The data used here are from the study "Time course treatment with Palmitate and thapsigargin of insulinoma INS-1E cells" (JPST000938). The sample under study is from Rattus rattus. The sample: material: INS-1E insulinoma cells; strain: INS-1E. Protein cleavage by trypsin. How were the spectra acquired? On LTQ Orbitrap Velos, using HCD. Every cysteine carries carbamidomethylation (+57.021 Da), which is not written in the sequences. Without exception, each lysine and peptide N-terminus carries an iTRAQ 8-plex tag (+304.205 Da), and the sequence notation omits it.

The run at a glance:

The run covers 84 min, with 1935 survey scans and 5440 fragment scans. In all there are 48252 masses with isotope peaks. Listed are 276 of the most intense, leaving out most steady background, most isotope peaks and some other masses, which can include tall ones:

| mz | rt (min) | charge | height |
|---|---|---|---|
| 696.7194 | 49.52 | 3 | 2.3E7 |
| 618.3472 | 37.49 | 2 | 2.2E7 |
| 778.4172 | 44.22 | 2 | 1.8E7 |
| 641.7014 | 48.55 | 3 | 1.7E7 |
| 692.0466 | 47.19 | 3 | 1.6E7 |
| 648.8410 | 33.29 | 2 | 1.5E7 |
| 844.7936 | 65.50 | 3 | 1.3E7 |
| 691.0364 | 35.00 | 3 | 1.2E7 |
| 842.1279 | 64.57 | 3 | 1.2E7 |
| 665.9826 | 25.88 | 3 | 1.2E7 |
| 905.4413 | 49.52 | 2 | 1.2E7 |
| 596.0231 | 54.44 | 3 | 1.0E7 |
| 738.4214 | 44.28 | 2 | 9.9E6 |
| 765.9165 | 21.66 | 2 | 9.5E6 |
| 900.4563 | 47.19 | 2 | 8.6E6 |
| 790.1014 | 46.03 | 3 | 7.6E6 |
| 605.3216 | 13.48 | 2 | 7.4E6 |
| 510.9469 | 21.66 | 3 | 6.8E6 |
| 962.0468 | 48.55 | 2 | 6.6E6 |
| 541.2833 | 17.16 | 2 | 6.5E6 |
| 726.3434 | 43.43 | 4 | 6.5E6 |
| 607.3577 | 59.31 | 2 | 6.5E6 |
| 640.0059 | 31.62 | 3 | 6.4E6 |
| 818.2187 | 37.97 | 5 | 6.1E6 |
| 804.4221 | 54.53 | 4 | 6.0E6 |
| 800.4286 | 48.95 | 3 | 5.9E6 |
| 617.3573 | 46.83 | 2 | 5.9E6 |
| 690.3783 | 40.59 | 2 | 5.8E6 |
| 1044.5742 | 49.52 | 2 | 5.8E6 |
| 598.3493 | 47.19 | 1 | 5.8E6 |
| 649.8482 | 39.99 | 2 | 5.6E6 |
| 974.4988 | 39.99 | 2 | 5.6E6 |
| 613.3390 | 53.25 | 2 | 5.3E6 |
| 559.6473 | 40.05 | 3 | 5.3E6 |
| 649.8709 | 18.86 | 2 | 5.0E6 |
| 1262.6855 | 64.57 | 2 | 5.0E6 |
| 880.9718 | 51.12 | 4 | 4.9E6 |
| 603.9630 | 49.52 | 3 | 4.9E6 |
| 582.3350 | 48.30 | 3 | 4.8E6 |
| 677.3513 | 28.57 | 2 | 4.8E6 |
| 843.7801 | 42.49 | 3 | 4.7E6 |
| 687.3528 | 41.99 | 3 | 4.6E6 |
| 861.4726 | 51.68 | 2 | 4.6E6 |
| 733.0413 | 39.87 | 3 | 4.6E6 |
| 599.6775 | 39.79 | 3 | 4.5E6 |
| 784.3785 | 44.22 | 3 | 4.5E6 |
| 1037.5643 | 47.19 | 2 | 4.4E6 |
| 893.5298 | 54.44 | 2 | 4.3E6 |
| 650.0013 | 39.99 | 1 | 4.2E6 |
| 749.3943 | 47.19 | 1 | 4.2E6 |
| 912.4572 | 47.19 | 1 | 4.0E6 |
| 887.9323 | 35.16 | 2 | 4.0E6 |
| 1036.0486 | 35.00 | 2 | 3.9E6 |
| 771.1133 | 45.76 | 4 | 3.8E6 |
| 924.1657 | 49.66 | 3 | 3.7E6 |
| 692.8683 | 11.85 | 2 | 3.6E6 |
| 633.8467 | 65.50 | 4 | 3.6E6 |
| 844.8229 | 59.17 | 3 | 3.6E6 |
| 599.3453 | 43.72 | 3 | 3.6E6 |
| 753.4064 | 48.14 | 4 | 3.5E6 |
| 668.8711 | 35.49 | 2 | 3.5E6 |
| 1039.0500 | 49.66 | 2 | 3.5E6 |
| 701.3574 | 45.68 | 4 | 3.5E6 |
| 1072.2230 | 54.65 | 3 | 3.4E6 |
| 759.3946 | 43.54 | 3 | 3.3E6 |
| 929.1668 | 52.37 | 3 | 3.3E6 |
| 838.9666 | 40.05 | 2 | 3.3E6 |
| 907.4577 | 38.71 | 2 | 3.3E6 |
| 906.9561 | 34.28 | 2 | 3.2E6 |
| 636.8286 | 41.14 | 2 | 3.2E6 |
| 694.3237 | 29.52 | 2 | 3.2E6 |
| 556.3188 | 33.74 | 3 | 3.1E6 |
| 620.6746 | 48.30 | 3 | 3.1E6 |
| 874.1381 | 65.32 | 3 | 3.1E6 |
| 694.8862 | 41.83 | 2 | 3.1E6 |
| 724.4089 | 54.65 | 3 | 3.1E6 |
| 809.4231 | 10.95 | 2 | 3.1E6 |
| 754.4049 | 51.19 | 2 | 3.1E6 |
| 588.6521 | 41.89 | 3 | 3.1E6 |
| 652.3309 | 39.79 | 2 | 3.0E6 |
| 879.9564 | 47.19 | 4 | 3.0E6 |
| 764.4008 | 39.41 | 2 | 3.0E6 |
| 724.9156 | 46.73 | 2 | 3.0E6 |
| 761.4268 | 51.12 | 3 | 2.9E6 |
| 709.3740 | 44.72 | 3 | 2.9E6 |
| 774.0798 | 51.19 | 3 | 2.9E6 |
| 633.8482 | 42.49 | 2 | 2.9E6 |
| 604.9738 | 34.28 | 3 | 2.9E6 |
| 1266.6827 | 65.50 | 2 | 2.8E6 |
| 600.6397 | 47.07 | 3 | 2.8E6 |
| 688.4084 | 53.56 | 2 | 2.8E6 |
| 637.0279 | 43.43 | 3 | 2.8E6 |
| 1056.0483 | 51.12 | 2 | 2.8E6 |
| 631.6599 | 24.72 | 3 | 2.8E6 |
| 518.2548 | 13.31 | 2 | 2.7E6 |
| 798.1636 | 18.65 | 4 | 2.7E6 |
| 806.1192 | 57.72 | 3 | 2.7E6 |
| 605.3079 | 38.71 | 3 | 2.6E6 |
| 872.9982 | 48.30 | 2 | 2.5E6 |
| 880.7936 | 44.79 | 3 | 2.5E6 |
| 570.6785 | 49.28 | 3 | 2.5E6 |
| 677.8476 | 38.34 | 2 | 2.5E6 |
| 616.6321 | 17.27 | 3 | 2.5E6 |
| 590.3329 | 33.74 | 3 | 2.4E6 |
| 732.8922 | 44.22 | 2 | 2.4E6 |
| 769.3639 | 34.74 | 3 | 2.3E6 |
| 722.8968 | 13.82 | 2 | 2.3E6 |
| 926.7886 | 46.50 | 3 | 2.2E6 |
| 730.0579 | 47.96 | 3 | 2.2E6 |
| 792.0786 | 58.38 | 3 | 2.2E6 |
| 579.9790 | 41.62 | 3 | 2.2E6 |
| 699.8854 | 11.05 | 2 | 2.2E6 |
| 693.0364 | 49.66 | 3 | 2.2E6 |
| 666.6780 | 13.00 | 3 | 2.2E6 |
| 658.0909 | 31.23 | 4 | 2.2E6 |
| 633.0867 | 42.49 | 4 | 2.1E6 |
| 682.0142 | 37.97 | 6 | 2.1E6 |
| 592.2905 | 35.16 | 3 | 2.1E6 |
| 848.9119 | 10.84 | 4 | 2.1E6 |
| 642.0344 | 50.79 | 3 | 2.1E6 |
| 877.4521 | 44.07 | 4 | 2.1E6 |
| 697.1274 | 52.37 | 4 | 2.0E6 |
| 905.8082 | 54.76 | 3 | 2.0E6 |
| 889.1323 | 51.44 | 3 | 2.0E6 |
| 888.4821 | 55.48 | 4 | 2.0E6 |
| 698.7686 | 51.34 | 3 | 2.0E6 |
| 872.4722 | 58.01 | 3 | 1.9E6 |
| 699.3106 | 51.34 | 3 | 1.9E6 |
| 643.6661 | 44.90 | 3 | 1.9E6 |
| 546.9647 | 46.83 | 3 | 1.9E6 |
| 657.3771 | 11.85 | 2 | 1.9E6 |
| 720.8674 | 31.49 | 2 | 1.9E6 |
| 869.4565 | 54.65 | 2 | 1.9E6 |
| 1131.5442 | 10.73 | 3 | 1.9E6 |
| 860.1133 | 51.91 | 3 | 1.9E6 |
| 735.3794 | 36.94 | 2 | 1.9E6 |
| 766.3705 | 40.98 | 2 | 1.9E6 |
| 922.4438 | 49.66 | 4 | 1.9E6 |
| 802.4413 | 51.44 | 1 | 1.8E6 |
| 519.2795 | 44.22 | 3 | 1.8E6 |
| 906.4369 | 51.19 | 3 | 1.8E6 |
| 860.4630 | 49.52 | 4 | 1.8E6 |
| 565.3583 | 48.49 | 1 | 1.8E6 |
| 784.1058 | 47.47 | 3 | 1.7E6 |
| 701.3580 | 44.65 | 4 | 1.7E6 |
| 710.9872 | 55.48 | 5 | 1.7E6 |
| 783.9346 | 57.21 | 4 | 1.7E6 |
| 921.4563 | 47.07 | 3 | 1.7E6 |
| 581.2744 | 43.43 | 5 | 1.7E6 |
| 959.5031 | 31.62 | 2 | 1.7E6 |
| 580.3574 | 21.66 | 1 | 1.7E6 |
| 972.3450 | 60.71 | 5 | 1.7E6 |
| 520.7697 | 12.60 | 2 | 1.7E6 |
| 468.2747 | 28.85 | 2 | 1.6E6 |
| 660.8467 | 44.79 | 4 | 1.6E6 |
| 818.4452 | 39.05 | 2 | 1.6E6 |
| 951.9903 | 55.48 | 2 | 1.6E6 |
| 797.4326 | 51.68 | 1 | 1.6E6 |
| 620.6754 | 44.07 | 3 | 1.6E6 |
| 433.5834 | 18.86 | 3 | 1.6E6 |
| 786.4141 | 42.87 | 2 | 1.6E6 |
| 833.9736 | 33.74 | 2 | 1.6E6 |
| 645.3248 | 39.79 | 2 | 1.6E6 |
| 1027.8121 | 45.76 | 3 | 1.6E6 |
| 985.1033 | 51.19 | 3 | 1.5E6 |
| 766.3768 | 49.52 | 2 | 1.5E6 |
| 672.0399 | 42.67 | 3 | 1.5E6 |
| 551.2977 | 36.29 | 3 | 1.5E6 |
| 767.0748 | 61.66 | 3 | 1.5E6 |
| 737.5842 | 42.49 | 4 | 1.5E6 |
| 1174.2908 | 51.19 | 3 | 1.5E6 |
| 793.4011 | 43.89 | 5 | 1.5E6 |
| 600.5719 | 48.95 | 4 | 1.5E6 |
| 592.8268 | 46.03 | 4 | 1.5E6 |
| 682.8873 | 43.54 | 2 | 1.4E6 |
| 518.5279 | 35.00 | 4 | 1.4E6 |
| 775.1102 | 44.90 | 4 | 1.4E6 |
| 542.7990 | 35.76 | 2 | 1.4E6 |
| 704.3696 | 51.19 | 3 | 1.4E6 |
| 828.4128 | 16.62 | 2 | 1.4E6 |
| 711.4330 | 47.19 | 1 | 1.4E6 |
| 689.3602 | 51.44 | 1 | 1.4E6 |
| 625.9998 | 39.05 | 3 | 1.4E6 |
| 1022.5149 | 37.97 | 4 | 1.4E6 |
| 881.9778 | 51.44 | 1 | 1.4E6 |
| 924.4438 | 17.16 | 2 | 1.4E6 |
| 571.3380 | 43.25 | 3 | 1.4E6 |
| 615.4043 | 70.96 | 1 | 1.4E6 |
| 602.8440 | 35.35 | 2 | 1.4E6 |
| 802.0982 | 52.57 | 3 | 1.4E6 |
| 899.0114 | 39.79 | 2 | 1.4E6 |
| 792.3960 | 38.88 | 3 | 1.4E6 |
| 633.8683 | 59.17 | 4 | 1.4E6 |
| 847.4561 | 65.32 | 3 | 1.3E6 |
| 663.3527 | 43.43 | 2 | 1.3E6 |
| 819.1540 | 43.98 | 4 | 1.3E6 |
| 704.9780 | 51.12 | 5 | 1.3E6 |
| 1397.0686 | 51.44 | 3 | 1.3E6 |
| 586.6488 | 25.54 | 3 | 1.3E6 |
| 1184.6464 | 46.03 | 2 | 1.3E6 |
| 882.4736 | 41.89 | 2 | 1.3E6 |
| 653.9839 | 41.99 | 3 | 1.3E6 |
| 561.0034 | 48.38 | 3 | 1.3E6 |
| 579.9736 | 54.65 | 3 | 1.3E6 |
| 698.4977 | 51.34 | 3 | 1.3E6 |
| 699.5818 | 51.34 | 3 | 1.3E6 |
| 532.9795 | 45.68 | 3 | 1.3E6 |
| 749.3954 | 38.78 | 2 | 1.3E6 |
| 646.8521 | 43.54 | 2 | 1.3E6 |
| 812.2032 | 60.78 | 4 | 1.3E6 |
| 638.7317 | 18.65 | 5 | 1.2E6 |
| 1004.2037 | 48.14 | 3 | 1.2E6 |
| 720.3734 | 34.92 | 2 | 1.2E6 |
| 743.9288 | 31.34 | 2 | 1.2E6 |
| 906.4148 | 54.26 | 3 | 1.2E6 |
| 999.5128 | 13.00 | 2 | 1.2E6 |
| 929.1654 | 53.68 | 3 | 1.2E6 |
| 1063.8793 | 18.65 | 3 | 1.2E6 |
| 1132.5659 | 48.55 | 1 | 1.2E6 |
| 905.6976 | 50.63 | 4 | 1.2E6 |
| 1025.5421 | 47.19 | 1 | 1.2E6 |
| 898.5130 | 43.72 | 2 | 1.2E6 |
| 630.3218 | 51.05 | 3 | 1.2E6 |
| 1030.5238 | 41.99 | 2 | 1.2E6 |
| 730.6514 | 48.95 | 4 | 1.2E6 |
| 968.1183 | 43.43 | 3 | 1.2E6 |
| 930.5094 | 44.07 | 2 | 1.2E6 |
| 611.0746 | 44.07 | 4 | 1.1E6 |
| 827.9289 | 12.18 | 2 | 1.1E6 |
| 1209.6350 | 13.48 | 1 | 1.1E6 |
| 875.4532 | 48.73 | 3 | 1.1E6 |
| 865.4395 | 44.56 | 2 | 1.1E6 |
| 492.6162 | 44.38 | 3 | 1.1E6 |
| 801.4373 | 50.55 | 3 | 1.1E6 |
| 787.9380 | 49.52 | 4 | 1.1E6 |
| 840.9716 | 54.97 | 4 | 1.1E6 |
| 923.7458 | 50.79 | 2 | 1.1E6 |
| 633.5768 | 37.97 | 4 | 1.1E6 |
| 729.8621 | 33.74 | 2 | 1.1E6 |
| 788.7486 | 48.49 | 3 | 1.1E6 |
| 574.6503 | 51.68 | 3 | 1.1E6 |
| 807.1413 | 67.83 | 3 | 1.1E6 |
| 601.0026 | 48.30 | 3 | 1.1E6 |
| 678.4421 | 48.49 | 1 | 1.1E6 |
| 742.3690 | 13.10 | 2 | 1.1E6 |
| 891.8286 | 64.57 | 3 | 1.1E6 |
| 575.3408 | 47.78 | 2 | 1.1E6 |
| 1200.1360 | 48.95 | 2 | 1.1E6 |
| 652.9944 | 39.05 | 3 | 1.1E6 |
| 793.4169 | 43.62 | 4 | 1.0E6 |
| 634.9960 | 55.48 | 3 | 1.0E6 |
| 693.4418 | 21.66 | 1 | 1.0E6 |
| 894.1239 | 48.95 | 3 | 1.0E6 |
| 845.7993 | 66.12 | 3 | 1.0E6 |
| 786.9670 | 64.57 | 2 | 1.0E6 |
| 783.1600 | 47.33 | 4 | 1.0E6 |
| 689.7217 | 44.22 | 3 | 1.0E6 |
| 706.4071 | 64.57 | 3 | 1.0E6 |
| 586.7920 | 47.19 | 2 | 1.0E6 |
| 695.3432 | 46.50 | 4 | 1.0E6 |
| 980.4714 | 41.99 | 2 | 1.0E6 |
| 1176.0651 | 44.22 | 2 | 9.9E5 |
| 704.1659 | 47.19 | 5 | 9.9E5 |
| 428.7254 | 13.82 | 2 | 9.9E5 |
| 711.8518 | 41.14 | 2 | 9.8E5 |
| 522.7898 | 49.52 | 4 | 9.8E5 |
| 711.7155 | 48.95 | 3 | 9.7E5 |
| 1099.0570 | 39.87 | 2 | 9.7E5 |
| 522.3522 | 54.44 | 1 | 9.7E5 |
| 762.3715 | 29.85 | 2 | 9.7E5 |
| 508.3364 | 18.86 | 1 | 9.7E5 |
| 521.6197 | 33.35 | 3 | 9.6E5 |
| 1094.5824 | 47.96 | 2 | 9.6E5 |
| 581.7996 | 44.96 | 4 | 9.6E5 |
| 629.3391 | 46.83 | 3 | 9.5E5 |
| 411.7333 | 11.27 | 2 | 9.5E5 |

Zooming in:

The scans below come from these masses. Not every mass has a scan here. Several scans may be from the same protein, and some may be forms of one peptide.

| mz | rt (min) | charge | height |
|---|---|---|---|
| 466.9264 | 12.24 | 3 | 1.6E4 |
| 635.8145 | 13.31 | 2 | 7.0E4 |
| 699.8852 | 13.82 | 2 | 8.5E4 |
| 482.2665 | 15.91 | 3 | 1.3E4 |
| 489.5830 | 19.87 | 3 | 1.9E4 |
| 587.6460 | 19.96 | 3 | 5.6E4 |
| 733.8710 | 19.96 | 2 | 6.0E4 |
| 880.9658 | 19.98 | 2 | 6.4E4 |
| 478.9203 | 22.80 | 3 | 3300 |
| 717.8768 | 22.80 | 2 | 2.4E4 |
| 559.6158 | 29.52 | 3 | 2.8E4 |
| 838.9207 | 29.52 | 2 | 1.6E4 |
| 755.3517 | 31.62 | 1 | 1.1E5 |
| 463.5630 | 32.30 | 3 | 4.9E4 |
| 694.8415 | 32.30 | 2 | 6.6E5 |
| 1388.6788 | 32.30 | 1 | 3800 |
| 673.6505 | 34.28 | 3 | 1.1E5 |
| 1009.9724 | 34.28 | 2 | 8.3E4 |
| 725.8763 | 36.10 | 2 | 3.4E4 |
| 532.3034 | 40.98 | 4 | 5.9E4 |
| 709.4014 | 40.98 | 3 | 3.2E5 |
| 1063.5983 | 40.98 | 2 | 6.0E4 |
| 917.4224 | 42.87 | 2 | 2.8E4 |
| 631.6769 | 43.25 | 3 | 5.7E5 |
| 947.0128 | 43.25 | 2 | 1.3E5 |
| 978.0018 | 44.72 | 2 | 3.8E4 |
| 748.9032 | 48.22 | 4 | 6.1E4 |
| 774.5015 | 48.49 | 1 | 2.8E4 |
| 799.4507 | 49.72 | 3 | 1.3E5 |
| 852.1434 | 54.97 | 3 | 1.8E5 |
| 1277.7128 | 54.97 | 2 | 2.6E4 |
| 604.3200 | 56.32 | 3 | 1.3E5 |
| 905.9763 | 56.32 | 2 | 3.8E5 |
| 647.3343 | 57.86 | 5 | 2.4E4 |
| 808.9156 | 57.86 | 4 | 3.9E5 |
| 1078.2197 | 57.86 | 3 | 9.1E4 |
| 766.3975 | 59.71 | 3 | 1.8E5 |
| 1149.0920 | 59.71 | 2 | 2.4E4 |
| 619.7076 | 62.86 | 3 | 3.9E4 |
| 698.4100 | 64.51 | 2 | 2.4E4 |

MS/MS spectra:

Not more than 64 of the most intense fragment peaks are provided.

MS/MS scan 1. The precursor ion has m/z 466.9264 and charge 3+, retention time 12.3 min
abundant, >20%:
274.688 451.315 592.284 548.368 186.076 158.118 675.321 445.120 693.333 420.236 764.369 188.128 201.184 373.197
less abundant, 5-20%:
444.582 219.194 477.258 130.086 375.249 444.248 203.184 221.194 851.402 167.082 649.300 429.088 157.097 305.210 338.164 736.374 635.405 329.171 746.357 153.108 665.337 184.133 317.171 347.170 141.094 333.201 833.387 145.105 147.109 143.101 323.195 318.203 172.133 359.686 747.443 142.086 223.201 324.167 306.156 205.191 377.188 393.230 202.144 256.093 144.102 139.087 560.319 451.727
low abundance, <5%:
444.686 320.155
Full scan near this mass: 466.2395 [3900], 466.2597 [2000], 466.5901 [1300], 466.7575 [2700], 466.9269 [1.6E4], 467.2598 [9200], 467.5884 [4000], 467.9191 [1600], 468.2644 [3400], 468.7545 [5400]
Call: QDSESPK, possible, 60%; or ETNDSPK, unlikely, 35%
More than one peptide fits the precursor and some of the fragments.
Protein: Zinc finger protein 800 (Zfp800, A0A0G2JY61, Rattus norvegicus), if the peptide is right
Ions assigned (first sequence): 274.688 y2++, 305.210 tag ion, 318.203 y3++, 451.315 y1+, 548.368 y2+, 635.405 y3+, 736.374 a4+, 746.357 b4-H2O+, 764.369 b4+, 833.387 b5-H2O+, 851.402 b5+

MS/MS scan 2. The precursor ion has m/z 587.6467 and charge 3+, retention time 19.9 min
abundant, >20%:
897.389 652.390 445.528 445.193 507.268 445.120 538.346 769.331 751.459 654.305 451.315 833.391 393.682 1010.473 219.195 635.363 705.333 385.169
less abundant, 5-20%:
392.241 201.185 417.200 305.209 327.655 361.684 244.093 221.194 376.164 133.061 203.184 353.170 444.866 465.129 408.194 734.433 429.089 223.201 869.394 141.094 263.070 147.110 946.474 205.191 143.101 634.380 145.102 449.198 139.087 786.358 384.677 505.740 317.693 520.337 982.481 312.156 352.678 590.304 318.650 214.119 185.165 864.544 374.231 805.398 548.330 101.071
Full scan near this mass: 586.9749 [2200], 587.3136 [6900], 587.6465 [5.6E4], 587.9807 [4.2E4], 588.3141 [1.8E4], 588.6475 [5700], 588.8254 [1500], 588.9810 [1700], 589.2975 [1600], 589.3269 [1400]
Call: SDM[Oxidation]DQIVNSK, confident, 99%
Protein: Protein Niban 1 (Niban1, Q9ESN0, Rattus norvegicus)
Ions assigned: 101.071 Q immonium, 214.119 int VN, 244.093 int DQ, 263.070 int DM[Oxidation], 305.209 tag ion, 317.693 y3-H2O++, 392.241 b1+, 451.315 y1+, 507.268 b2+, 520.337 y2-H2O+, 538.346 y2+, 590.304 b3-CH4SO+, 634.380 y3-H2O+, 635.363 y3-NH3+, 652.390 y3+, 654.305 b3+, 705.333 b4-CH4SO+, 734.433 y4-NH3+, 751.459 y4+, 769.331 b4+, 833.391 b5-CH4SO+, 864.544 y5+, 869.394 a5+, 897.389 b5+, 946.474 b6-CH4SO+, 982.481 a6+, 1010.473 b6+

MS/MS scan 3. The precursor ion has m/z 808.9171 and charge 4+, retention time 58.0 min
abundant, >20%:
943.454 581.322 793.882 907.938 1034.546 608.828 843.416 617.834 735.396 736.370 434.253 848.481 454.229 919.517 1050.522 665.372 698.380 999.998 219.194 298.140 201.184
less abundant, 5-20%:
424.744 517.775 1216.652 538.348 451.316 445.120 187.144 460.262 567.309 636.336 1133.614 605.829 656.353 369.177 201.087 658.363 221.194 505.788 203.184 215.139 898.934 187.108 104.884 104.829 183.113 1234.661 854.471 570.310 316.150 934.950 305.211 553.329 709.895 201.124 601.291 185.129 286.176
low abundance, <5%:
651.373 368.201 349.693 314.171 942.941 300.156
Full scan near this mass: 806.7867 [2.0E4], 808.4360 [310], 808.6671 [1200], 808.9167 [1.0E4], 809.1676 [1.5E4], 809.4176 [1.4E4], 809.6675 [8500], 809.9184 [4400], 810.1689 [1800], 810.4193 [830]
Call: EFPGLADVTIAEVDCTAERGVCSK, confident, 99%
Protein: protein disulfide-isomerase (Txndc5, A0ABK0M279, Rattus norvegicus)
Ions assigned: 183.113 int VT-H2O, 185.129 int LA, 187.144 int TI-CO, 201.087 int AE, 201.124 int VT, 215.139 int TI, 286.176 int TIA, 298.140 int DVT-H2O, 300.156 int LAD, 305.211 tag ion, 314.171 int IAE, 316.150 int DVT, 349.693 y3++, 434.253 b1+, 451.316 y1+, 454.229 int PGLAD, 505.788 y6++, 538.348 y2+, 553.329 a2+, 570.310 y7++, 581.322 b2+, 605.829 y8++, 656.353 y9++, 698.380 y3+, 735.396 b4+, 736.370 y10++, 793.882 y11++, 843.416 y12++, 848.481 b5+, 854.471 y5+, 898.934 y13-H2O++, 907.938 y13++, 919.517 b6+, 934.950 y14-NH3++, 943.454 y14++, 999.998 y15++, 1034.546 b7+, 1050.522 y16++, 1133.614 b8+, 1216.652 b9-H2O+, 1234.661 b9+

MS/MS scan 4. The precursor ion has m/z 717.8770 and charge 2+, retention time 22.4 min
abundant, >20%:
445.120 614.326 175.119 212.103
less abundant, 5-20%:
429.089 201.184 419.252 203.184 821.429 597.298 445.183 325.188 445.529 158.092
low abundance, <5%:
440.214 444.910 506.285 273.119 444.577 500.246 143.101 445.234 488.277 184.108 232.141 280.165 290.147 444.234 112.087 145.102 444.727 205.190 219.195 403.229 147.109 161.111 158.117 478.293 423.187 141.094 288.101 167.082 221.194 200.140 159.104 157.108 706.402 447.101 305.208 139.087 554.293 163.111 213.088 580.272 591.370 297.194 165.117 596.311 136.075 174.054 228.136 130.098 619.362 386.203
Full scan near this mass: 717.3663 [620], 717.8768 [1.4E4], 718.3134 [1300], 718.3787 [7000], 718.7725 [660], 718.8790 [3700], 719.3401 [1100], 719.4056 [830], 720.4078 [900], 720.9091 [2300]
Call: NSLSDPNIDR, confident, 99%
Protein: Rho GTPase-activating protein 35 (Arhgap35, P81128, Rattus norvegicus)
Ions assigned: 112.087 R-NH3 immonium, 157.108 y1-H2O+, 158.092 y1-NH3+, 175.119 y1+, 273.119 y2-NH3+, 290.147 y2+, 305.208 tag ion, 325.188 int PNI, 386.203 y3-NH3+, 403.229 y3+, 419.252 b1+, 440.214 int DPNI, 478.293 a2+, 488.277 b2-H2O+, 500.246 y4-NH3+, 506.285 b2+, 591.370 a3+, 596.311 y5-H2O+, 597.298 y5-NH3+, 614.326 y5+, 619.362 b3+, 706.402 b4+, 821.429 b5+

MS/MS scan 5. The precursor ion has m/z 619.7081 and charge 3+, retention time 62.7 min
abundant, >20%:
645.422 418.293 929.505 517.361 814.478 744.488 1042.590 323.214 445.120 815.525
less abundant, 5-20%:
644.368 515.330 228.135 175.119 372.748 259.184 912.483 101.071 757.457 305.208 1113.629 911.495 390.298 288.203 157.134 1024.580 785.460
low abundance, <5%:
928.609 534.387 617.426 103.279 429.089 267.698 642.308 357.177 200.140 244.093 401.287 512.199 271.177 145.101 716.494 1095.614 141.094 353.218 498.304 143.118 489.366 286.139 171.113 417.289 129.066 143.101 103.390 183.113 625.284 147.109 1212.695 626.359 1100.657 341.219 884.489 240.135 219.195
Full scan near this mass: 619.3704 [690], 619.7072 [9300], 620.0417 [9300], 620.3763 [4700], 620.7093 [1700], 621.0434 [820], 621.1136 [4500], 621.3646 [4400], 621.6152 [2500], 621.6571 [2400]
Call: IVQVALN[Deamidated]GLENILR, confident, 99%
Protein: Importin subunit alpha-5 (Kpna1, P83953, Rattus norvegicus) (or a close relative)
Ions assigned: 101.071 Q immonium, 143.118 int VA-CO, 171.113 int VA, 175.119 y1+, 200.140 int VQ-CO, 228.135 int VQ, 244.093 int EN, 271.177 y2-NH3+, 286.139 int LN[Deamidated]G, 288.203 y2+, 305.208 tag ion, 341.219 int NIL, 357.177 int LEN, 390.298 a1+, 401.287 y3+, 418.293 b1+, 489.366 a2+, 498.304 y4-NH3+, 515.330 y4+, 517.361 b2+, 617.426 a3+, 626.359 y5-H2O+, 644.368 y5+, 645.422 b3+, 716.494 a4+, 744.488 b4+, 757.457 y6+, 814.478 y7+, 815.525 b5+, 911.495 y8-H2O+, 912.483 y8-NH3+, 928.609 b6+, 929.505 y8+, 1024.580 y9-H2O+, 1042.590 y9+, 1095.614 y10-H2O+, 1100.657 b8+, 1113.629 y10+, 1212.695 y11+

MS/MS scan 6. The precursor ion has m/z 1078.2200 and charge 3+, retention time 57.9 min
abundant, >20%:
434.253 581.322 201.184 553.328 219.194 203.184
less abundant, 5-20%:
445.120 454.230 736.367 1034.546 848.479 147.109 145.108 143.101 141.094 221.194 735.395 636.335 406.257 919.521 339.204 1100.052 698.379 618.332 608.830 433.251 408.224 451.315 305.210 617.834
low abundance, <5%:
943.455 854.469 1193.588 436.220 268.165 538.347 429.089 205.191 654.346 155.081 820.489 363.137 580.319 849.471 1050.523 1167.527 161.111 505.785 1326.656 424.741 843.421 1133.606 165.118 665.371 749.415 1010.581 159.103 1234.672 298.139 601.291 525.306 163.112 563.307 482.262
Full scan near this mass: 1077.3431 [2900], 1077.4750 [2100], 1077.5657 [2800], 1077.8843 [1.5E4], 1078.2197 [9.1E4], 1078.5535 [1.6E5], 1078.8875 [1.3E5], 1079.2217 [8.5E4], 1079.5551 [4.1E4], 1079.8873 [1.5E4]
Same neutral mass as scan 3, at another charge and at about the same time. Shared peaks include scan 3's y2+, y3+, y5+, y6++, y10++, y12++, y14++ and y16++.
Call: EFPGLADVTIAEVDCTAERGVCSK, confident, 99%
Protein: protein disulfide-isomerase (Txndc5, A0ABK0M279, Rattus norvegicus)
Ions assigned: 155.081 int PG, 268.165 int PGL, 305.210 tag ion, 339.204 int PGLA, 406.257 a1+, 434.253 b1+, 451.315 y1+, 454.230 int PGLAD, 505.785 y6++, 538.347 y2+, 553.328 a2+, 563.307 b2-H2O+, 581.322 b2+, 698.379 y3+, 735.395 b4+, 736.367 y10++, 820.489 a5+, 843.421 y12++, 848.479 b5+, 849.471 b5+ iso1, 854.469 y5+, 919.521 b6+, 943.455 y14++, 1010.581 y6+, 1034.546 b7+, 1050.523 y16++, 1100.052 y17++, 1133.606 b8+, 1234.672 b9+, 1326.656 y22++

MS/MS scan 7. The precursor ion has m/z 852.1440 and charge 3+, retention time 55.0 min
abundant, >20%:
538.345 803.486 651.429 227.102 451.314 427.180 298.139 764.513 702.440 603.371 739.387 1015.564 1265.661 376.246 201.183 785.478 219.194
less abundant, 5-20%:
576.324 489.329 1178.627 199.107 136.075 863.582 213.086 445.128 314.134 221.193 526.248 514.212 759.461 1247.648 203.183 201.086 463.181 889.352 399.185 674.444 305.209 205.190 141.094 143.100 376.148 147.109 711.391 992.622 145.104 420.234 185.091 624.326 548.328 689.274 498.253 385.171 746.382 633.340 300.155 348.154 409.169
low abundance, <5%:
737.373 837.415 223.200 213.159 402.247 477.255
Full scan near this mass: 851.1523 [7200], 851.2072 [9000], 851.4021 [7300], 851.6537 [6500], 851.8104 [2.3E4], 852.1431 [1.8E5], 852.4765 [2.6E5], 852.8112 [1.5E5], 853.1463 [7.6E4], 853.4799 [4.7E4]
Call: ALNVTPDYSPEAEVLLSK, confident, 99%
Protein: Tetratricopeptide repeat protein 5 (Ttc5, Q5BK48, Rattus norvegicus)
Ions assigned: 136.075 Y immonium, 185.091 int SP, 199.107 int TP, 201.086 int EA, 213.086 int PD, 213.159 int VL, 227.102 int PE, 298.139 int PEA, 300.155 int AEV, 305.209 tag ion, 314.134 int TPD, 348.154 int YSP, 376.148 int PDY, 376.246 b1+, 385.171 int SPEA, 427.180 int PEAE, 451.314 y1+, 463.181 int PDYS, 489.329 b2+, 526.248 int PEAEV, 538.345 y2+, 603.371 b3+, 651.429 y3+, 674.444 a4+, 689.274 int PDYSPE, 702.440 b4+, 764.513 y4+, 785.478 b5-H2O+, 803.486 b5+, 863.582 y5+, 992.622 y6+, 1015.564 b7+, 1178.627 b8+, 1247.648 b9-H2O+, 1265.661 b9+

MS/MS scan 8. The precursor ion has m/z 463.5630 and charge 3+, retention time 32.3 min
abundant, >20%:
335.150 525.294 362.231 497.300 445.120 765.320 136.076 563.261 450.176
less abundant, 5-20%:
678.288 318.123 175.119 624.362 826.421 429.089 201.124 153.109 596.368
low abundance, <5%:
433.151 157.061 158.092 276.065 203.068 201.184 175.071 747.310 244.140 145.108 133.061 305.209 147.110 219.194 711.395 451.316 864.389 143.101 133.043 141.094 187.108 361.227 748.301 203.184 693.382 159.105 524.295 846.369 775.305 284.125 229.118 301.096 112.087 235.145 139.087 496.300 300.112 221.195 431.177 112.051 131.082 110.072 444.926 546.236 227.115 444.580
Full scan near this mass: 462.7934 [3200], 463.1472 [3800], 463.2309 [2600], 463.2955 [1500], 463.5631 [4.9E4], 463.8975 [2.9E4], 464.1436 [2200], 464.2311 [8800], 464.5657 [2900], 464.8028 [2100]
Call: GYVSDIDCR, confident, 99%
Protein: Glutamate--cysteine ligase catalytic subunit (Gclc, P19468, Rattus norvegicus)
Ions assigned: 112.087 R-NH3 immonium, 133.043 C(cam) immonium, 136.076 Y immonium, 158.092 y1-NH3+, 175.071 int SD-CO, 175.119 y1+, 187.108 int VS, 201.124 int DI-CO, 203.068 int SD, 229.118 int DI, 276.065 int DC, 305.209 tag ion, 318.123 y2-NH3+, 335.150 y2+, 362.231 b1+, 431.177 int SDID, 433.151 y3-NH3+, 450.176 y3+, 497.300 a2+, 525.294 b2+, 546.236 y4-NH3+, 563.261 y4+, 596.368 a3+, 624.362 b3+, 678.288 y5+, 693.382 b4-H2O+, 711.395 b4+, 747.310 y6-H2O+, 748.301 y6-H2O+ iso1, 765.320 y6+, 826.421 b5+, 846.369 y7-H2O+, 864.389 y7+

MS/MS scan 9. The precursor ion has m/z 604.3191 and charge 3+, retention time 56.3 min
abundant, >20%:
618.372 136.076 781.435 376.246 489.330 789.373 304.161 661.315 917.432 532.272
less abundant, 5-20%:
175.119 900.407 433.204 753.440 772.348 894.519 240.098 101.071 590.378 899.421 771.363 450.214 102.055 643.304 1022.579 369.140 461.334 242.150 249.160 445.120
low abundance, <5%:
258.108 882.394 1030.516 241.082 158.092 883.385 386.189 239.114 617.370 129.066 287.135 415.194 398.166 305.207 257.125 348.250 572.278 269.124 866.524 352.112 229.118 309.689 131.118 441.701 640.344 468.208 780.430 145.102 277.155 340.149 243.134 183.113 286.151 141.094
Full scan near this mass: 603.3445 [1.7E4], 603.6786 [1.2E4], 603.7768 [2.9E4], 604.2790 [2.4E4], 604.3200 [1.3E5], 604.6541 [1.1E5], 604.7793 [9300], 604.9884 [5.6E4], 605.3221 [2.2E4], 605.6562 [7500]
Call: ALEYLQQEVEER, confident, 99%
Protein: Spliceosome associated factor 3, U4/U6 recycling protein (Sart3, D3ZAS8, Rattus norvegicus)
Ions assigned: 101.071 Q immonium, 102.055 E immonium, 136.076 Y immonium, 158.092 y1-NH3+, 175.119 y1+, 229.118 int EV, 240.098 int QE-H2O, 242.150 int LQ, 243.134 int LE, 249.160 int YL-CO, 257.125 int QQ, 258.108 int QE, 277.155 int YL, 286.151 y2-H2O+, 287.135 y2-NH3+, 304.161 y2+, 305.207 tag ion, 376.246 b1+, 386.189 y6-H2O++, 415.194 y3-H2O+, 433.204 y3+, 450.214 y7-H2O++, 461.334 a2+, 489.330 b2+, 532.272 y4+, 590.378 a3+, 618.372 b3+, 643.304 y5-H2O+, 661.315 y5+, 753.440 a4+, 771.363 y6-H2O+, 772.348 y6-NH3+, 781.435 b4+, 789.373 y6+, 866.524 a5+, 894.519 b5+, 899.421 y7-H2O+, 900.407 y7-NH3+, 917.432 y7+, 1022.579 b6+, 1030.516 y8+

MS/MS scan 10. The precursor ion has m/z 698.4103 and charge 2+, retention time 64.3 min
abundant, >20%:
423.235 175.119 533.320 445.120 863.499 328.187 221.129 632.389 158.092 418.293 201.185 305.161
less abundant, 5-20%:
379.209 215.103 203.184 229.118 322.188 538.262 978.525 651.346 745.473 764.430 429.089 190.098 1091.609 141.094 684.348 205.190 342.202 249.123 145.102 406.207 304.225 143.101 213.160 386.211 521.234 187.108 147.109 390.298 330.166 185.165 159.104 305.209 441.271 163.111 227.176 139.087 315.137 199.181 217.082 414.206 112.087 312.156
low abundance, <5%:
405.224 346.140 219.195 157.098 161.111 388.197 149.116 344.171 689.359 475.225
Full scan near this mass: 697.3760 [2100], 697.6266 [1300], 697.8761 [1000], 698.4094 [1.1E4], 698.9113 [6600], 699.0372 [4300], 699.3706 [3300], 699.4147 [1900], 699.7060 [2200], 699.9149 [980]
Call: IDVLLDTFR, confident, 99%
Protein: Activating signal cointegrator 1 complex subunit 1 (Ascc1, G3V619, Rattus norvegicus)
Ions assigned: 112.087 R-NH3 immonium, 158.092 y1-NH3+, 175.119 y1+, 185.165 int VL-CO, 187.108 int DV-CO, 199.181 int LL-CO, 213.160 int VL, 215.103 int DV, 217.082 int DT, 221.129 int TF-CO, 227.176 int LL, 229.118 int LD, 249.123 int TF, 305.161 y2-NH3+, 305.209 tag ion, 312.156 int LDT-H2O, 322.188 y2+, 328.187 int DVL, 330.166 int LDT, 342.202 int LLD, 390.298 a1+, 405.224 y3-H2O+, 406.207 y3-NH3+, 418.293 b1+, 423.235 y3+, 441.271 int DVLL, 521.234 y4-NH3+, 533.320 b2+, 538.262 y4+, 632.389 b3+, 651.346 y5+, 745.473 b4+, 764.430 y6+, 863.499 y7+, 978.525 y8+

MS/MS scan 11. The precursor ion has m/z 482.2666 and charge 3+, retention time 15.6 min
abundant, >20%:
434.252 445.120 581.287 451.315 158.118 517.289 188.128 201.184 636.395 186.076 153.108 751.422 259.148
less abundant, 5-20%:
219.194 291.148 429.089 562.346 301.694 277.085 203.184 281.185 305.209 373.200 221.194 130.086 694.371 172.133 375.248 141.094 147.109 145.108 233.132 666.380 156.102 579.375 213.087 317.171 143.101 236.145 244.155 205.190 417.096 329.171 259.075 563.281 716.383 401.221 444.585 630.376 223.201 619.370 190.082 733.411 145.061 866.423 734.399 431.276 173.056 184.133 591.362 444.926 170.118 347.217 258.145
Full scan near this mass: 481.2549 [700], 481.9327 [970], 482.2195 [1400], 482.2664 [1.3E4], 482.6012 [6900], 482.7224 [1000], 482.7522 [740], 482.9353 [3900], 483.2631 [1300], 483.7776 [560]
Call: no peptide assigned

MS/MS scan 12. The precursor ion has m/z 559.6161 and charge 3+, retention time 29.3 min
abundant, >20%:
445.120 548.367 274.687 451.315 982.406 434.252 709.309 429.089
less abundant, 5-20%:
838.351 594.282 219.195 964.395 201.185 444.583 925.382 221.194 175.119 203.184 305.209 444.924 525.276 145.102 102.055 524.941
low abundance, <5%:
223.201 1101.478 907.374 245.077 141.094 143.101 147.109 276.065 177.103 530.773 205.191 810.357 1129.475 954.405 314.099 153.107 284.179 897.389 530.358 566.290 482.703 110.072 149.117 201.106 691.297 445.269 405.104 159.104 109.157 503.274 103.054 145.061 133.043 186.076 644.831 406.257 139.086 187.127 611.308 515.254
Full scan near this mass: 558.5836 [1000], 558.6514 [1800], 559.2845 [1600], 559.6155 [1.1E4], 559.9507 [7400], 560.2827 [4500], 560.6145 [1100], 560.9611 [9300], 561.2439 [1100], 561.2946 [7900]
Call: ECDESGFPK, confident, 99%
Protein: VPS35 endosomal protein-sorting factor-like (Vps35l, Q5XI83, Rattus norvegicus)
Ions assigned: 102.055 E immonium, 133.043 C(cam) immonium, 145.061 int SG, 245.077 int DE, 274.687 y2++, 276.065 int CD, 305.209 tag ion, 405.104 int CDE, 406.257 a1+, 434.252 b1+, 451.315 y1+, 530.358 y2-H2O+, 548.367 y2+, 566.290 a2+, 594.282 b2+, 691.297 b3-H2O+, 709.309 b3+, 810.357 a4+, 838.351 b4+, 897.389 a5+, 907.374 b5-H2O+, 925.382 b5+, 954.405 a6+, 964.395 b6-H2O+, 982.406 b6+, 1101.478 a7+, 1129.475 b7+

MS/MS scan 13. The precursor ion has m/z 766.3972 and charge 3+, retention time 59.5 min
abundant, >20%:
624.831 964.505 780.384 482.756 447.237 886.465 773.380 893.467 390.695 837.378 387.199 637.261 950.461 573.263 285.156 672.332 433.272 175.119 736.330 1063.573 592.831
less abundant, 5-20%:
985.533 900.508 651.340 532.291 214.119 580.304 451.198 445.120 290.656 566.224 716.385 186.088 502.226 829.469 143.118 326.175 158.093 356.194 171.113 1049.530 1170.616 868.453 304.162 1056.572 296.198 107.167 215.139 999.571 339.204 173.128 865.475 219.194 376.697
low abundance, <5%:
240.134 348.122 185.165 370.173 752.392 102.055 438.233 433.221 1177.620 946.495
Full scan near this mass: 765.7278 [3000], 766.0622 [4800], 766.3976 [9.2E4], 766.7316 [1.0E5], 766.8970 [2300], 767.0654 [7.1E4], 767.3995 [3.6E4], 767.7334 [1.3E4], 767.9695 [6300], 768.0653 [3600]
Call: QM[Oxidation]AEIAVNAVLTVADM[Oxidation]ER, confident, 99%
Protein: T-complex protein 1 subunit epsilon (Cct5, Q68FQ0, Rattus norvegicus)
Ions assigned: 102.055 E immonium, 158.093 y1-NH3+, 175.119 y1+, 285.156 int AVN, 304.162 y2+, 348.122 int M[Oxidation]AE, 356.194 int AVNA, 387.199 y3-CH4SO+, 433.272 b1+, 451.198 y3+, 502.226 y4-CH4SO+, 566.224 y4+, 573.263 y5-CH4SO+, 580.304 b2+, 637.261 y5+, 651.340 b3+, 672.332 y6-CH4SO+, 716.385 b4-CH4SO+, 736.330 y6+, 752.392 a4+, 773.380 y7-CH4SO+, 780.384 b4+, 829.469 b5-CH4SO+, 837.378 y7+, 865.475 a5+, 886.465 y8-CH4SO+, 893.467 b5+, 900.508 b6-CH4SO+, 946.495 b6-H2O+, 950.461 y8+, 964.505 b6+, 985.533 y9-CH4SO+, 999.571 b7-CH4SO+, 1049.530 y9+, 1056.572 y10-CH4SO+, 1063.573 b7+, 1170.616 y11-CH4SO+, 1177.620 b8+

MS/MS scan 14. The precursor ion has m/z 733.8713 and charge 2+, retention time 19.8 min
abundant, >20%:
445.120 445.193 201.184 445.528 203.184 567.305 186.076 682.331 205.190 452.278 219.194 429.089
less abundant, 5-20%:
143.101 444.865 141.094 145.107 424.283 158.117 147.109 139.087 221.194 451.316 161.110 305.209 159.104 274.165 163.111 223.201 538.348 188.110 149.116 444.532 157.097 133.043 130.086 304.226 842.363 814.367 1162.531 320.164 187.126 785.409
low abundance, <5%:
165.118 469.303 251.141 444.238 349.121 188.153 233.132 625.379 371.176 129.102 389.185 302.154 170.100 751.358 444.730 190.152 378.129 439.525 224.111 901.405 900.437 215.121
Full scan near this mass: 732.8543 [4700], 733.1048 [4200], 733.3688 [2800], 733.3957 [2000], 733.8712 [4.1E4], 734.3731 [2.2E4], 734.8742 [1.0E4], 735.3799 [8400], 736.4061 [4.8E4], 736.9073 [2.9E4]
Call: FDDCSSK, probable, 90%
Protein: Probable ATP-dependent RNA helicase DHX40 (Dhx40, Q5XI69, Rattus norvegicus)
Ions assigned: 133.043 C(cam) immonium, 305.209 tag ion, 424.283 a1+, 451.316 y1+, 452.278 b1+, 538.348 y2+, 567.305 b2+, 625.379 y3+, 682.331 b3+, 785.409 y4+, 814.367 a4+, 842.363 b4+, 900.437 y5+

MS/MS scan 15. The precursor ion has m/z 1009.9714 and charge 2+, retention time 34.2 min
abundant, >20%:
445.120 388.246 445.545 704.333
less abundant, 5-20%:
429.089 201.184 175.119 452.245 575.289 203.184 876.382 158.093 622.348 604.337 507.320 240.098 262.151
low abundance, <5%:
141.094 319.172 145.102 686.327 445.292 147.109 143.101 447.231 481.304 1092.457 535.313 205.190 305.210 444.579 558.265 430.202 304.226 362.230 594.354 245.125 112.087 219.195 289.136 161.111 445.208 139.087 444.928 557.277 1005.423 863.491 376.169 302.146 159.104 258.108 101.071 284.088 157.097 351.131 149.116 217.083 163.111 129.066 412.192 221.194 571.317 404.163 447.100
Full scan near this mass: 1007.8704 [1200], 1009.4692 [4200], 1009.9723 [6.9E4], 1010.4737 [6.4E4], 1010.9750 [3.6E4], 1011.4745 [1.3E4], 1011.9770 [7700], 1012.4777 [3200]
Call: M[Oxidation]FSLQSEGDEQQGSR, confident, 99%
Protein: F-box only protein 4 (Fbxo4, A6KGC3, Rattus norvegicus)
Ions assigned: 101.071 Q immonium, 112.087 R-NH3 immonium, 158.093 y1-NH3+, 175.119 y1+, 245.125 y2-NH3+, 262.151 y2+, 302.146 y3-NH3+, 305.210 tag ion, 319.172 y3+, 430.202 y4-NH3+, 447.231 y4+, 452.245 b1+, 535.313 b2-CH4SO+, 557.277 y5-H2O+, 558.265 y5-NH3+, 571.317 a2+, 575.289 y5+, 622.348 b3-CH4SO+, 704.333 y6+, 863.491 b5-CH4SO+, 876.382 y8+, 1005.423 y9+, 1092.457 y10+

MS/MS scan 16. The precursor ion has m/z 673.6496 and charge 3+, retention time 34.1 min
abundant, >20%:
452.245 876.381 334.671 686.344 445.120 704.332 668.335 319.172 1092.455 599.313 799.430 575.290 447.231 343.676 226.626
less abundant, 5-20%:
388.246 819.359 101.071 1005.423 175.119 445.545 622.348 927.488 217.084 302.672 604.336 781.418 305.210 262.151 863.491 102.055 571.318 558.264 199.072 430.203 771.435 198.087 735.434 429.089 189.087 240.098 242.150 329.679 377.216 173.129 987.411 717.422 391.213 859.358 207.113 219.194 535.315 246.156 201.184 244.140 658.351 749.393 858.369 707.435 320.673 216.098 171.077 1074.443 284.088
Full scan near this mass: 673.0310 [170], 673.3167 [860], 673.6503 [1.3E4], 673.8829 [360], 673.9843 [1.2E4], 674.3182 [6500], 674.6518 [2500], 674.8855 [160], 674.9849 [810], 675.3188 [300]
Same neutral mass as scan 15, at another charge and at about the same time. The peaks in common include scan 15's y2+, y3+, y4+, y5+, y6+, y8+, y9+ and y10+.
Call: M[Oxidation]FSLQSEGDEQQGSR, confident, 99%
Protein: F-box only protein 4 (Fbxo4, A6KGC3, Rattus norvegicus)
Ions assigned: 101.071 Q immonium, 102.055 E immonium, 175.119 y1+, 189.087 int SE-CO, 198.087 int QS-H2O, 199.072 int SE-H2O, 216.098 int QS, 217.084 int SE, 242.150 int LQ, 244.140 y2-H2O+, 262.151 y2+, 305.210 tag ion, 319.172 y3+, 430.203 y4-NH3+, 447.231 y4+, 452.245 b1+, 535.315 b2-CH4SO+, 558.264 y5-NH3+, 571.318 a2+, 575.290 y5+, 599.313 b2+, 622.348 b3-CH4SO+, 658.351 a3+, 668.335 b3-H2O+, 686.344 b3+, 704.332 y6+, 735.434 b4-CH4SO+, 771.435 a4+, 781.418 b4-H2O+, 799.430 b4+, 819.359 y7+, 858.369 y8-H2O+, 859.358 y8-NH3+, 863.491 b5-CH4SO+, 876.381 y8+, 927.488 b5+, 987.411 y9-H2O+, 1005.423 y9+, 1074.443 y10-H2O+, 1092.455 y10+

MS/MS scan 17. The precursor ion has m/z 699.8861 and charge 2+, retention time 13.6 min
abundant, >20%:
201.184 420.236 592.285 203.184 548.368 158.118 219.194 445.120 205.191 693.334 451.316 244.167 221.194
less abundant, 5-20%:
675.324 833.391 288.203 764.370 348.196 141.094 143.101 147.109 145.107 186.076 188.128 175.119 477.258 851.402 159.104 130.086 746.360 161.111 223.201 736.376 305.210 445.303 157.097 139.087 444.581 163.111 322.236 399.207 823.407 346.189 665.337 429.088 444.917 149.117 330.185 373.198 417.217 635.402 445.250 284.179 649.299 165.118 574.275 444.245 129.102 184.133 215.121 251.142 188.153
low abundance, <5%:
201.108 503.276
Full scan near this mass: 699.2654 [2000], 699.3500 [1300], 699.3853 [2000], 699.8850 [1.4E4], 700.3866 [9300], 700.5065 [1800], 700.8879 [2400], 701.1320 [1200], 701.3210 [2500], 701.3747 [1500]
Call: QDSESPK, possible, 45%; or ETNDSPK, possible, 40%
More than one peptide fits the precursor and some of the fragments.
Protein: Zinc finger protein 800 (Zfp800, A0A0G2JY61, Rattus norvegicus), if the peptide is right
Ions assigned (first sequence): 305.210 tag ion, 451.316 y1+, 548.368 y2+, 635.402 y3+, 736.376 a4+, 746.360 b4-H2O+, 764.370 b4+, 823.407 a5+, 833.391 b5-H2O+, 851.402 b5+

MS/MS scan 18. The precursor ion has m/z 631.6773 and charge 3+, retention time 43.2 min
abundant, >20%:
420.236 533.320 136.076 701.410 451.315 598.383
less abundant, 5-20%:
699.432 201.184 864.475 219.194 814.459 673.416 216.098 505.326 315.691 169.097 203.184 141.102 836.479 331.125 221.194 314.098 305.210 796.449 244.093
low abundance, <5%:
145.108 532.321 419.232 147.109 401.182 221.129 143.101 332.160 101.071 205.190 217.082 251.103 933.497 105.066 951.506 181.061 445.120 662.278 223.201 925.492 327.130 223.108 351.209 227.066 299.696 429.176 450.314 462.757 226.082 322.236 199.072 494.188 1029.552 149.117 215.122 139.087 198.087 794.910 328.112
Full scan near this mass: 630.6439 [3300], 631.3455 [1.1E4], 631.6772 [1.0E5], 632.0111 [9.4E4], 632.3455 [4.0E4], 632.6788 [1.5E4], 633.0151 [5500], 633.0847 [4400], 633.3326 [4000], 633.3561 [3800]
Call: DIPAYSQDTFK, confident, 99%
Protein: Dolichyl-diphosphooligosaccharide--protein glycosyltransferase subunit 1 (Rpn1, P07153, Rattus norvegicus)
Ions assigned: 101.071 Q immonium, 136.076 Y immonium, 141.102 int PA-CO, 169.097 int PA, 198.087 int SQ-H2O, 199.072 int DT-H2O, 216.098 int SQ, 217.082 int DT, 223.108 int YS-CO, 244.093 int QD, 251.103 int YS, 299.696 y2++, 305.210 tag ion, 331.125 int SQD, 332.160 int PAY, 420.236 b1+, 451.315 y1+, 462.757 y5-H2O++, 494.188 int YSQD, 505.326 a2+, 533.320 b2+, 598.383 y2+, 662.278 int PAYSQD, 673.416 a4+, 699.432 y3+, 701.410 b4+, 796.449 y4-H2O+, 814.459 y4+, 836.479 a5+, 864.475 b5+, 925.492 y5-NH3+, 933.497 b6-H2O+, 951.506 b6+, 1029.552 y6+

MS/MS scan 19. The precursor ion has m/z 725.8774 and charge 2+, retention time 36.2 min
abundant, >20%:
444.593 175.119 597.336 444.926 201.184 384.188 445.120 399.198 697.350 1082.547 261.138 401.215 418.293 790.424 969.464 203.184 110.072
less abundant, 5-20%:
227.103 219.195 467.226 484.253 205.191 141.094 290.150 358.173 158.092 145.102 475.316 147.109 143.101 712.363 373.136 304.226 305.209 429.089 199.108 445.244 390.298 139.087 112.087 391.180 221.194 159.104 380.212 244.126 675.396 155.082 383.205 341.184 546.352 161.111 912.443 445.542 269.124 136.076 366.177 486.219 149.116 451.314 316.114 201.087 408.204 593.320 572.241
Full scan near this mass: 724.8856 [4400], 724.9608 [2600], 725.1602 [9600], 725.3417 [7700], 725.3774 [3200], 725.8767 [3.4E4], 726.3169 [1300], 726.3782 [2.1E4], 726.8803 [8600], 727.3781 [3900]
Call: LGAEDIM[Oxidation]PER, confident, 99%
Protein: Oxysterol-binding protein (Osbpl7, A0ABK0L2K0, Rattus norvegicus)
Ions assigned: 112.087 R-NH3 immonium, 158.092 y1-NH3+, 175.119 y1+, 305.209 tag ion, 316.114 int AED, 358.173 int IM[Oxidation]P, 373.136 int GAED, 383.205 y3-H2O+, 384.188 y3-NH3+, 390.298 a1+, 401.215 y3+, 418.293 b1+, 475.316 b2+, 484.253 y4-CH4SO+, 546.352 b3+, 597.336 y5-CH4SO+, 675.396 b4+, 712.363 y6-CH4SO+, 790.424 b5+, 912.443 y8-CH4SO+, 969.464 y9-CH4SO+

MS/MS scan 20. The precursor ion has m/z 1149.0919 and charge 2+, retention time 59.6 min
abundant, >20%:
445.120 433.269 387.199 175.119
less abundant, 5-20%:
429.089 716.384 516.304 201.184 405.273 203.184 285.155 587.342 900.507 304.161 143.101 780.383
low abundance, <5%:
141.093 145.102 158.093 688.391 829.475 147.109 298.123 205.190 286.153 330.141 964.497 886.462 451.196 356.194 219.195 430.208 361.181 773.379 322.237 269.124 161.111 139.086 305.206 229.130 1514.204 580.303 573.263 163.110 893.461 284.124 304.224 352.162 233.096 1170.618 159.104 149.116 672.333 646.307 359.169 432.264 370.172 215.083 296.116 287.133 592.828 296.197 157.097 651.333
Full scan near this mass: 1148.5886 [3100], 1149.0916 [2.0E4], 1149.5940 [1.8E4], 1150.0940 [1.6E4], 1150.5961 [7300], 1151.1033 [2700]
The same neutral mass as scan 13, at another charge and at about the same time. Shared peaks include that scan's b2+, b3+, b4+, b5+, b6+, y1+, y2+ and y3+.
Call: QM[Oxidation]AEIAVNAVLTVADM[Oxidation]ER, confident, 99%
Protein: T-complex protein 1 subunit epsilon (Cct5, Q68FQ0, Rattus norvegicus)
Ions assigned: 158.093 y1-NH3+, 175.119 y1+, 285.155 int AVN, 286.153 y2-H2O+, 287.133 y2-NH3+, 304.161 y2+, 305.206 tag ion, 356.194 int AVNA, 387.199 y3-CH4SO+, 405.273 a1+, 433.269 b1+, 451.196 y3+, 516.304 b2-CH4SO+, 573.263 y5-CH4SO+, 580.303 b2+, 587.342 b3-CH4SO+, 651.333 b3+, 672.333 y6-CH4SO+, 716.384 b4-CH4SO+, 773.379 y7-CH4SO+, 780.383 b4+, 829.475 b5-CH4SO+, 886.462 y8-CH4SO+, 893.461 b5+, 900.507 b6-CH4SO+, 964.497 b6+, 1170.618 y11-CH4SO+

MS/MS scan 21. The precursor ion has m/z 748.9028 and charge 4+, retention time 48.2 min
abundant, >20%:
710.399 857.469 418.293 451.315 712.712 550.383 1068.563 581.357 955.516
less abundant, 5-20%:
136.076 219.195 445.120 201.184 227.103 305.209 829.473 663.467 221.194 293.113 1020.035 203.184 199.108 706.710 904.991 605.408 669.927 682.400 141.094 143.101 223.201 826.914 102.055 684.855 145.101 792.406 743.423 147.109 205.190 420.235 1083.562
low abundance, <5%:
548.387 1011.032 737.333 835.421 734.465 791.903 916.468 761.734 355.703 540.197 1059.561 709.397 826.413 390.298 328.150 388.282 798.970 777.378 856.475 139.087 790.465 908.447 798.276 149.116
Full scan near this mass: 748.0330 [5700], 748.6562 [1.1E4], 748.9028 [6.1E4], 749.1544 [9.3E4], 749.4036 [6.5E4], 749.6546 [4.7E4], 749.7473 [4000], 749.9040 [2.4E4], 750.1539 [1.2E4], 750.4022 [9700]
Call: IYEFPETD[Dehydrated]DEEENKLVK, possible, 50%; or IYEFPETDD[Dehydrated]EEENKLVK, unlikely, 20%; or IYEFPET[Dehydrated]DDEEENKLVK, unlikely, 15%
Localization is not certain.
Protein: Septin-7 (Septin7, Q9WVC0, Rattus norvegicus)
Ions assigned (first sequence): 102.055 E immonium, 136.076 Y immonium, 199.108 int PE-CO, 227.103 int PE, 293.113 int YE, 305.209 tag ion, 328.150 int PET, 390.298 a1+, 418.293 b1+, 451.315 y1+, 540.197 int PETD[Dehydrated]D, 548.387 y4++, 550.383 y2+, 581.357 b2+, 605.408 y5++, 663.467 y3+, 669.927 y6++, 682.400 a3+, 710.399 b3+, 712.712 y13+++, 761.734 y14+++, 790.465 y8-NH3++, 798.970 y8++, 829.473 a4+, 856.475 y9++, 857.469 b4+, 904.991 y10++, 955.516 y11++, 1011.032 y12-H2O++, 1020.035 y12++, 1059.561 y13-H2O++, 1068.563 y13++, 1083.562 b6+

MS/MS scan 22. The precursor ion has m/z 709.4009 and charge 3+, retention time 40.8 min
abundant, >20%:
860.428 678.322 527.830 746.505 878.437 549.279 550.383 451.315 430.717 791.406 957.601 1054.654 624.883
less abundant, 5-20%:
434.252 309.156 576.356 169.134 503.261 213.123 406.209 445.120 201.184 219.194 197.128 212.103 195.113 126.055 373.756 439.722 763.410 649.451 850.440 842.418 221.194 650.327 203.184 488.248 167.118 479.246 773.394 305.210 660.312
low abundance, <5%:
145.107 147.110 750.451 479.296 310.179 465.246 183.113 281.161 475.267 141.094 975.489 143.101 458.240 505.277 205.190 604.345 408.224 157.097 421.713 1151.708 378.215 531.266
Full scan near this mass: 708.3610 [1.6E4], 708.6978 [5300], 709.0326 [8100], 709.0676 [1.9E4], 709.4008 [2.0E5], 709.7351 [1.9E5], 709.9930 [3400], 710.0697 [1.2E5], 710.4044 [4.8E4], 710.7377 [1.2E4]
Call: EDEISPPPPNPVVK, confident, 99%
Protein: cAMP-dependent protein kinase type I-alpha regulatory subunit (Prkar1a, P09456, Rattus norvegicus)
Ions assigned: 167.118 int PP-CO, 169.134 int PV-CO, 195.113 int PP, 197.128 int PV, 212.103 int PN, 305.210 tag ion, 309.156 int PPN, 373.756 y4++, 406.209 int PPPN, 408.224 int PNPV, 434.252 b1+, 451.315 y1+, 503.261 int PPPPN, 505.277 int PPNPV, 527.830 y7++, 531.266 b2-H2O+, 549.279 b2+, 550.383 y2+, 576.356 y8++, 604.345 int PPNPVV, 624.883 y9++, 649.451 y3+, 650.327 a3+, 660.312 b3-H2O+, 678.322 b3+, 746.505 y4+, 763.410 a4+, 773.394 b4-H2O+, 791.406 b4+, 850.440 a5+, 860.428 b5-H2O+, 878.437 b5+, 957.601 y6+, 975.489 b6+, 1054.654 y7+, 1151.708 y8+

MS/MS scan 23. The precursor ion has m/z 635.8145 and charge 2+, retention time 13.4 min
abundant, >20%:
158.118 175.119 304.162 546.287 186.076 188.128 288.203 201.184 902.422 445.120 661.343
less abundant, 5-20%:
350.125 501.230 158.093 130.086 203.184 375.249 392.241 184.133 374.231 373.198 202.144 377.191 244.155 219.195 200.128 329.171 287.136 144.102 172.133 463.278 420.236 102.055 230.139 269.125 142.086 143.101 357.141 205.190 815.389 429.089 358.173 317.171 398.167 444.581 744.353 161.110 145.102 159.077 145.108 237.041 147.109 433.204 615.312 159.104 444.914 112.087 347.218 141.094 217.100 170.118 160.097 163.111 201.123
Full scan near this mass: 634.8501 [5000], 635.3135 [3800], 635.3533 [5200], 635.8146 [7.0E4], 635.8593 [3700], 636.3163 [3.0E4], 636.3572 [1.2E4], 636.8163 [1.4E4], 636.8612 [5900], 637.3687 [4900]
Call: SAM[Oxidation]DIEER, confident, 99%
Protein: Isoform 8 of Regulating synaptic membrane exocytosis protein 2 (Rims2, Q9JIS1-8, Rattus norvegicus) (or a close relative)
Ions assigned: 102.055 E immonium, 112.087 R-NH3 immonium, 158.093 y1-NH3+, 175.119 y1+, 287.136 y2-NH3+, 304.162 y2+, 392.241 b1+, 433.204 y3+, 463.278 b2+, 546.287 y4+, 661.343 b4-CH4SO+, 744.353 y6-CH4SO+, 815.389 y7-CH4SO+

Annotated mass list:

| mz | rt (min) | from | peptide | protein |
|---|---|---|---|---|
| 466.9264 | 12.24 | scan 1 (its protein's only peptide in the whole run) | QDSESPK (uncertain) | Zfp800, if the peptide is right (rests on one peptide) |
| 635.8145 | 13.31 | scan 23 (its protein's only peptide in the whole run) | SAM[Oxidation]DIEER | Rims2 (or a close relative) (rests on one peptide) |
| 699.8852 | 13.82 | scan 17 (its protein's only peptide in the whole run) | QDSESPK (only a guess) | Zfp800, if the peptide is right (rests on one peptide) |
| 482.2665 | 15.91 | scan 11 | no label | - |
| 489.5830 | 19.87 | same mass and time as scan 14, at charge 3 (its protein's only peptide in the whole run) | FDDCSSK | Dhx40 (rests on one peptide) |
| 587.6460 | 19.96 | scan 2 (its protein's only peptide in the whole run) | SDM[Oxidation]DQIVNSK | Niban1 (rests on one peptide) |
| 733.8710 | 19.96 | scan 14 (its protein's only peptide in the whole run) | FDDCSSK | Dhx40 (rests on one peptide) |
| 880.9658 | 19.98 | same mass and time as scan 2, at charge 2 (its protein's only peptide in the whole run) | SDM[Oxidation]DQIVNSK | Niban1 (rests on one peptide) |
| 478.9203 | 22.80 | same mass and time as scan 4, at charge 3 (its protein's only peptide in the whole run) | NSLSDPNIDR | Arhgap35 (rests on one peptide) |
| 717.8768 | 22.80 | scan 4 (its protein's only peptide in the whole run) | NSLSDPNIDR | Arhgap35 (rests on one peptide) |
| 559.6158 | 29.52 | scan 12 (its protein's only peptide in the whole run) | ECDESGFPK | Vps35l (rests on one peptide) |
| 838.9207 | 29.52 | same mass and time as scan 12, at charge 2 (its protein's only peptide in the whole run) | ECDESGFPK | Vps35l (rests on one peptide) |
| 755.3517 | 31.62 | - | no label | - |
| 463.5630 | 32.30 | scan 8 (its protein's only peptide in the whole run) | GYVSDIDCR | Gclc (rests on one peptide) |
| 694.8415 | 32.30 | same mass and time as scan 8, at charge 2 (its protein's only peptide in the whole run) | GYVSDIDCR | Gclc (rests on one peptide) |
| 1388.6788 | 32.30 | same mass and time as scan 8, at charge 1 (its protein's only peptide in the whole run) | GYVSDIDCR | Gclc (rests on one peptide) |
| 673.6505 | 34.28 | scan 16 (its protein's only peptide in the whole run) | M[Oxidation]FSLQSEGDEQQGSR | Fbxo4 (rests on one peptide) |
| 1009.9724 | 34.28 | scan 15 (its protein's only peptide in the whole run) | M[Oxidation]FSLQSEGDEQQGSR | Fbxo4 (rests on one peptide) |
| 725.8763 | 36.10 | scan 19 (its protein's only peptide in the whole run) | LGAEDIM[Oxidation]PER | Osbpl7 (rests on one peptide) |
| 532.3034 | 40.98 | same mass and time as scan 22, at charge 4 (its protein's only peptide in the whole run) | EDEISPPPPNPVVK | Prkar1a (rests on one peptide) |
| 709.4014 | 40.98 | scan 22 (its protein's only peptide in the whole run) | EDEISPPPPNPVVK | Prkar1a (rests on one peptide) |
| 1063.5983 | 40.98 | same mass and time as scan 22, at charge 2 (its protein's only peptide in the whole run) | EDEISPPPPNPVVK | Prkar1a (rests on one peptide) |
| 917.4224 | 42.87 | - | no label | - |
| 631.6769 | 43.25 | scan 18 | DIPAYSQDTFK | Rpn1 |
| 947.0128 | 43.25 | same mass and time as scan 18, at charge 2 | DIPAYSQDTFK | Rpn1 |
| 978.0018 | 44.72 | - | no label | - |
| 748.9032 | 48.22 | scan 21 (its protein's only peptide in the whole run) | IYEFPETD[Dehydrated]DEEENKLVK (site uncertain) | Septin7 (rests on one peptide) |
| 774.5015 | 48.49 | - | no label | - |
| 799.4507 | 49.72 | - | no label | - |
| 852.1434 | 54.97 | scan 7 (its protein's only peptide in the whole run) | ALNVTPDYSPEAEVLLSK | Ttc5 (rests on one peptide) |
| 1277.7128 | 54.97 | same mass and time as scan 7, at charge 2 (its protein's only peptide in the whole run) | ALNVTPDYSPEAEVLLSK | Ttc5 (rests on one peptide) |
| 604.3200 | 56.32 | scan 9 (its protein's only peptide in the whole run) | ALEYLQQEVEER | Sart3 (rests on one peptide) |
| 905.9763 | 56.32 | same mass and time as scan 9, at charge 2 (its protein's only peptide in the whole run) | ALEYLQQEVEER | Sart3 (rests on one peptide) |
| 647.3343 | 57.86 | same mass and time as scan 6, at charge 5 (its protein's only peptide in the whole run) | EFPGLADVTIAEVDCTAERGVCSK | Txndc5 (rests on one peptide) |
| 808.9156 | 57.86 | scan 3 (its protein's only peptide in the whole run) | EFPGLADVTIAEVDCTAERGVCSK | Txndc5 (rests on one peptide) |
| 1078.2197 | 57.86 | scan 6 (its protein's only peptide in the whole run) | EFPGLADVTIAEVDCTAERGVCSK | Txndc5 (rests on one peptide) |
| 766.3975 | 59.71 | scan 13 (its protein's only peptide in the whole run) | QM[Oxidation]AEIAVNAVLTVADM[Oxidation]ER | Cct5 (rests on one peptide) |
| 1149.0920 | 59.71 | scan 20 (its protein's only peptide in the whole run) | QM[Oxidation]AEIAVNAVLTVADM[Oxidation]ER | Cct5 (rests on one peptide) |
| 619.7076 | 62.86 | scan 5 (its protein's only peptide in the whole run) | IVQVALN[Deamidated]GLENILR | Kpna1 (or a close relative) (rests on one peptide) |
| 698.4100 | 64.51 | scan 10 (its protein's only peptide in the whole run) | IDVLLDTFR | Ascc1 (rests on one peptide) |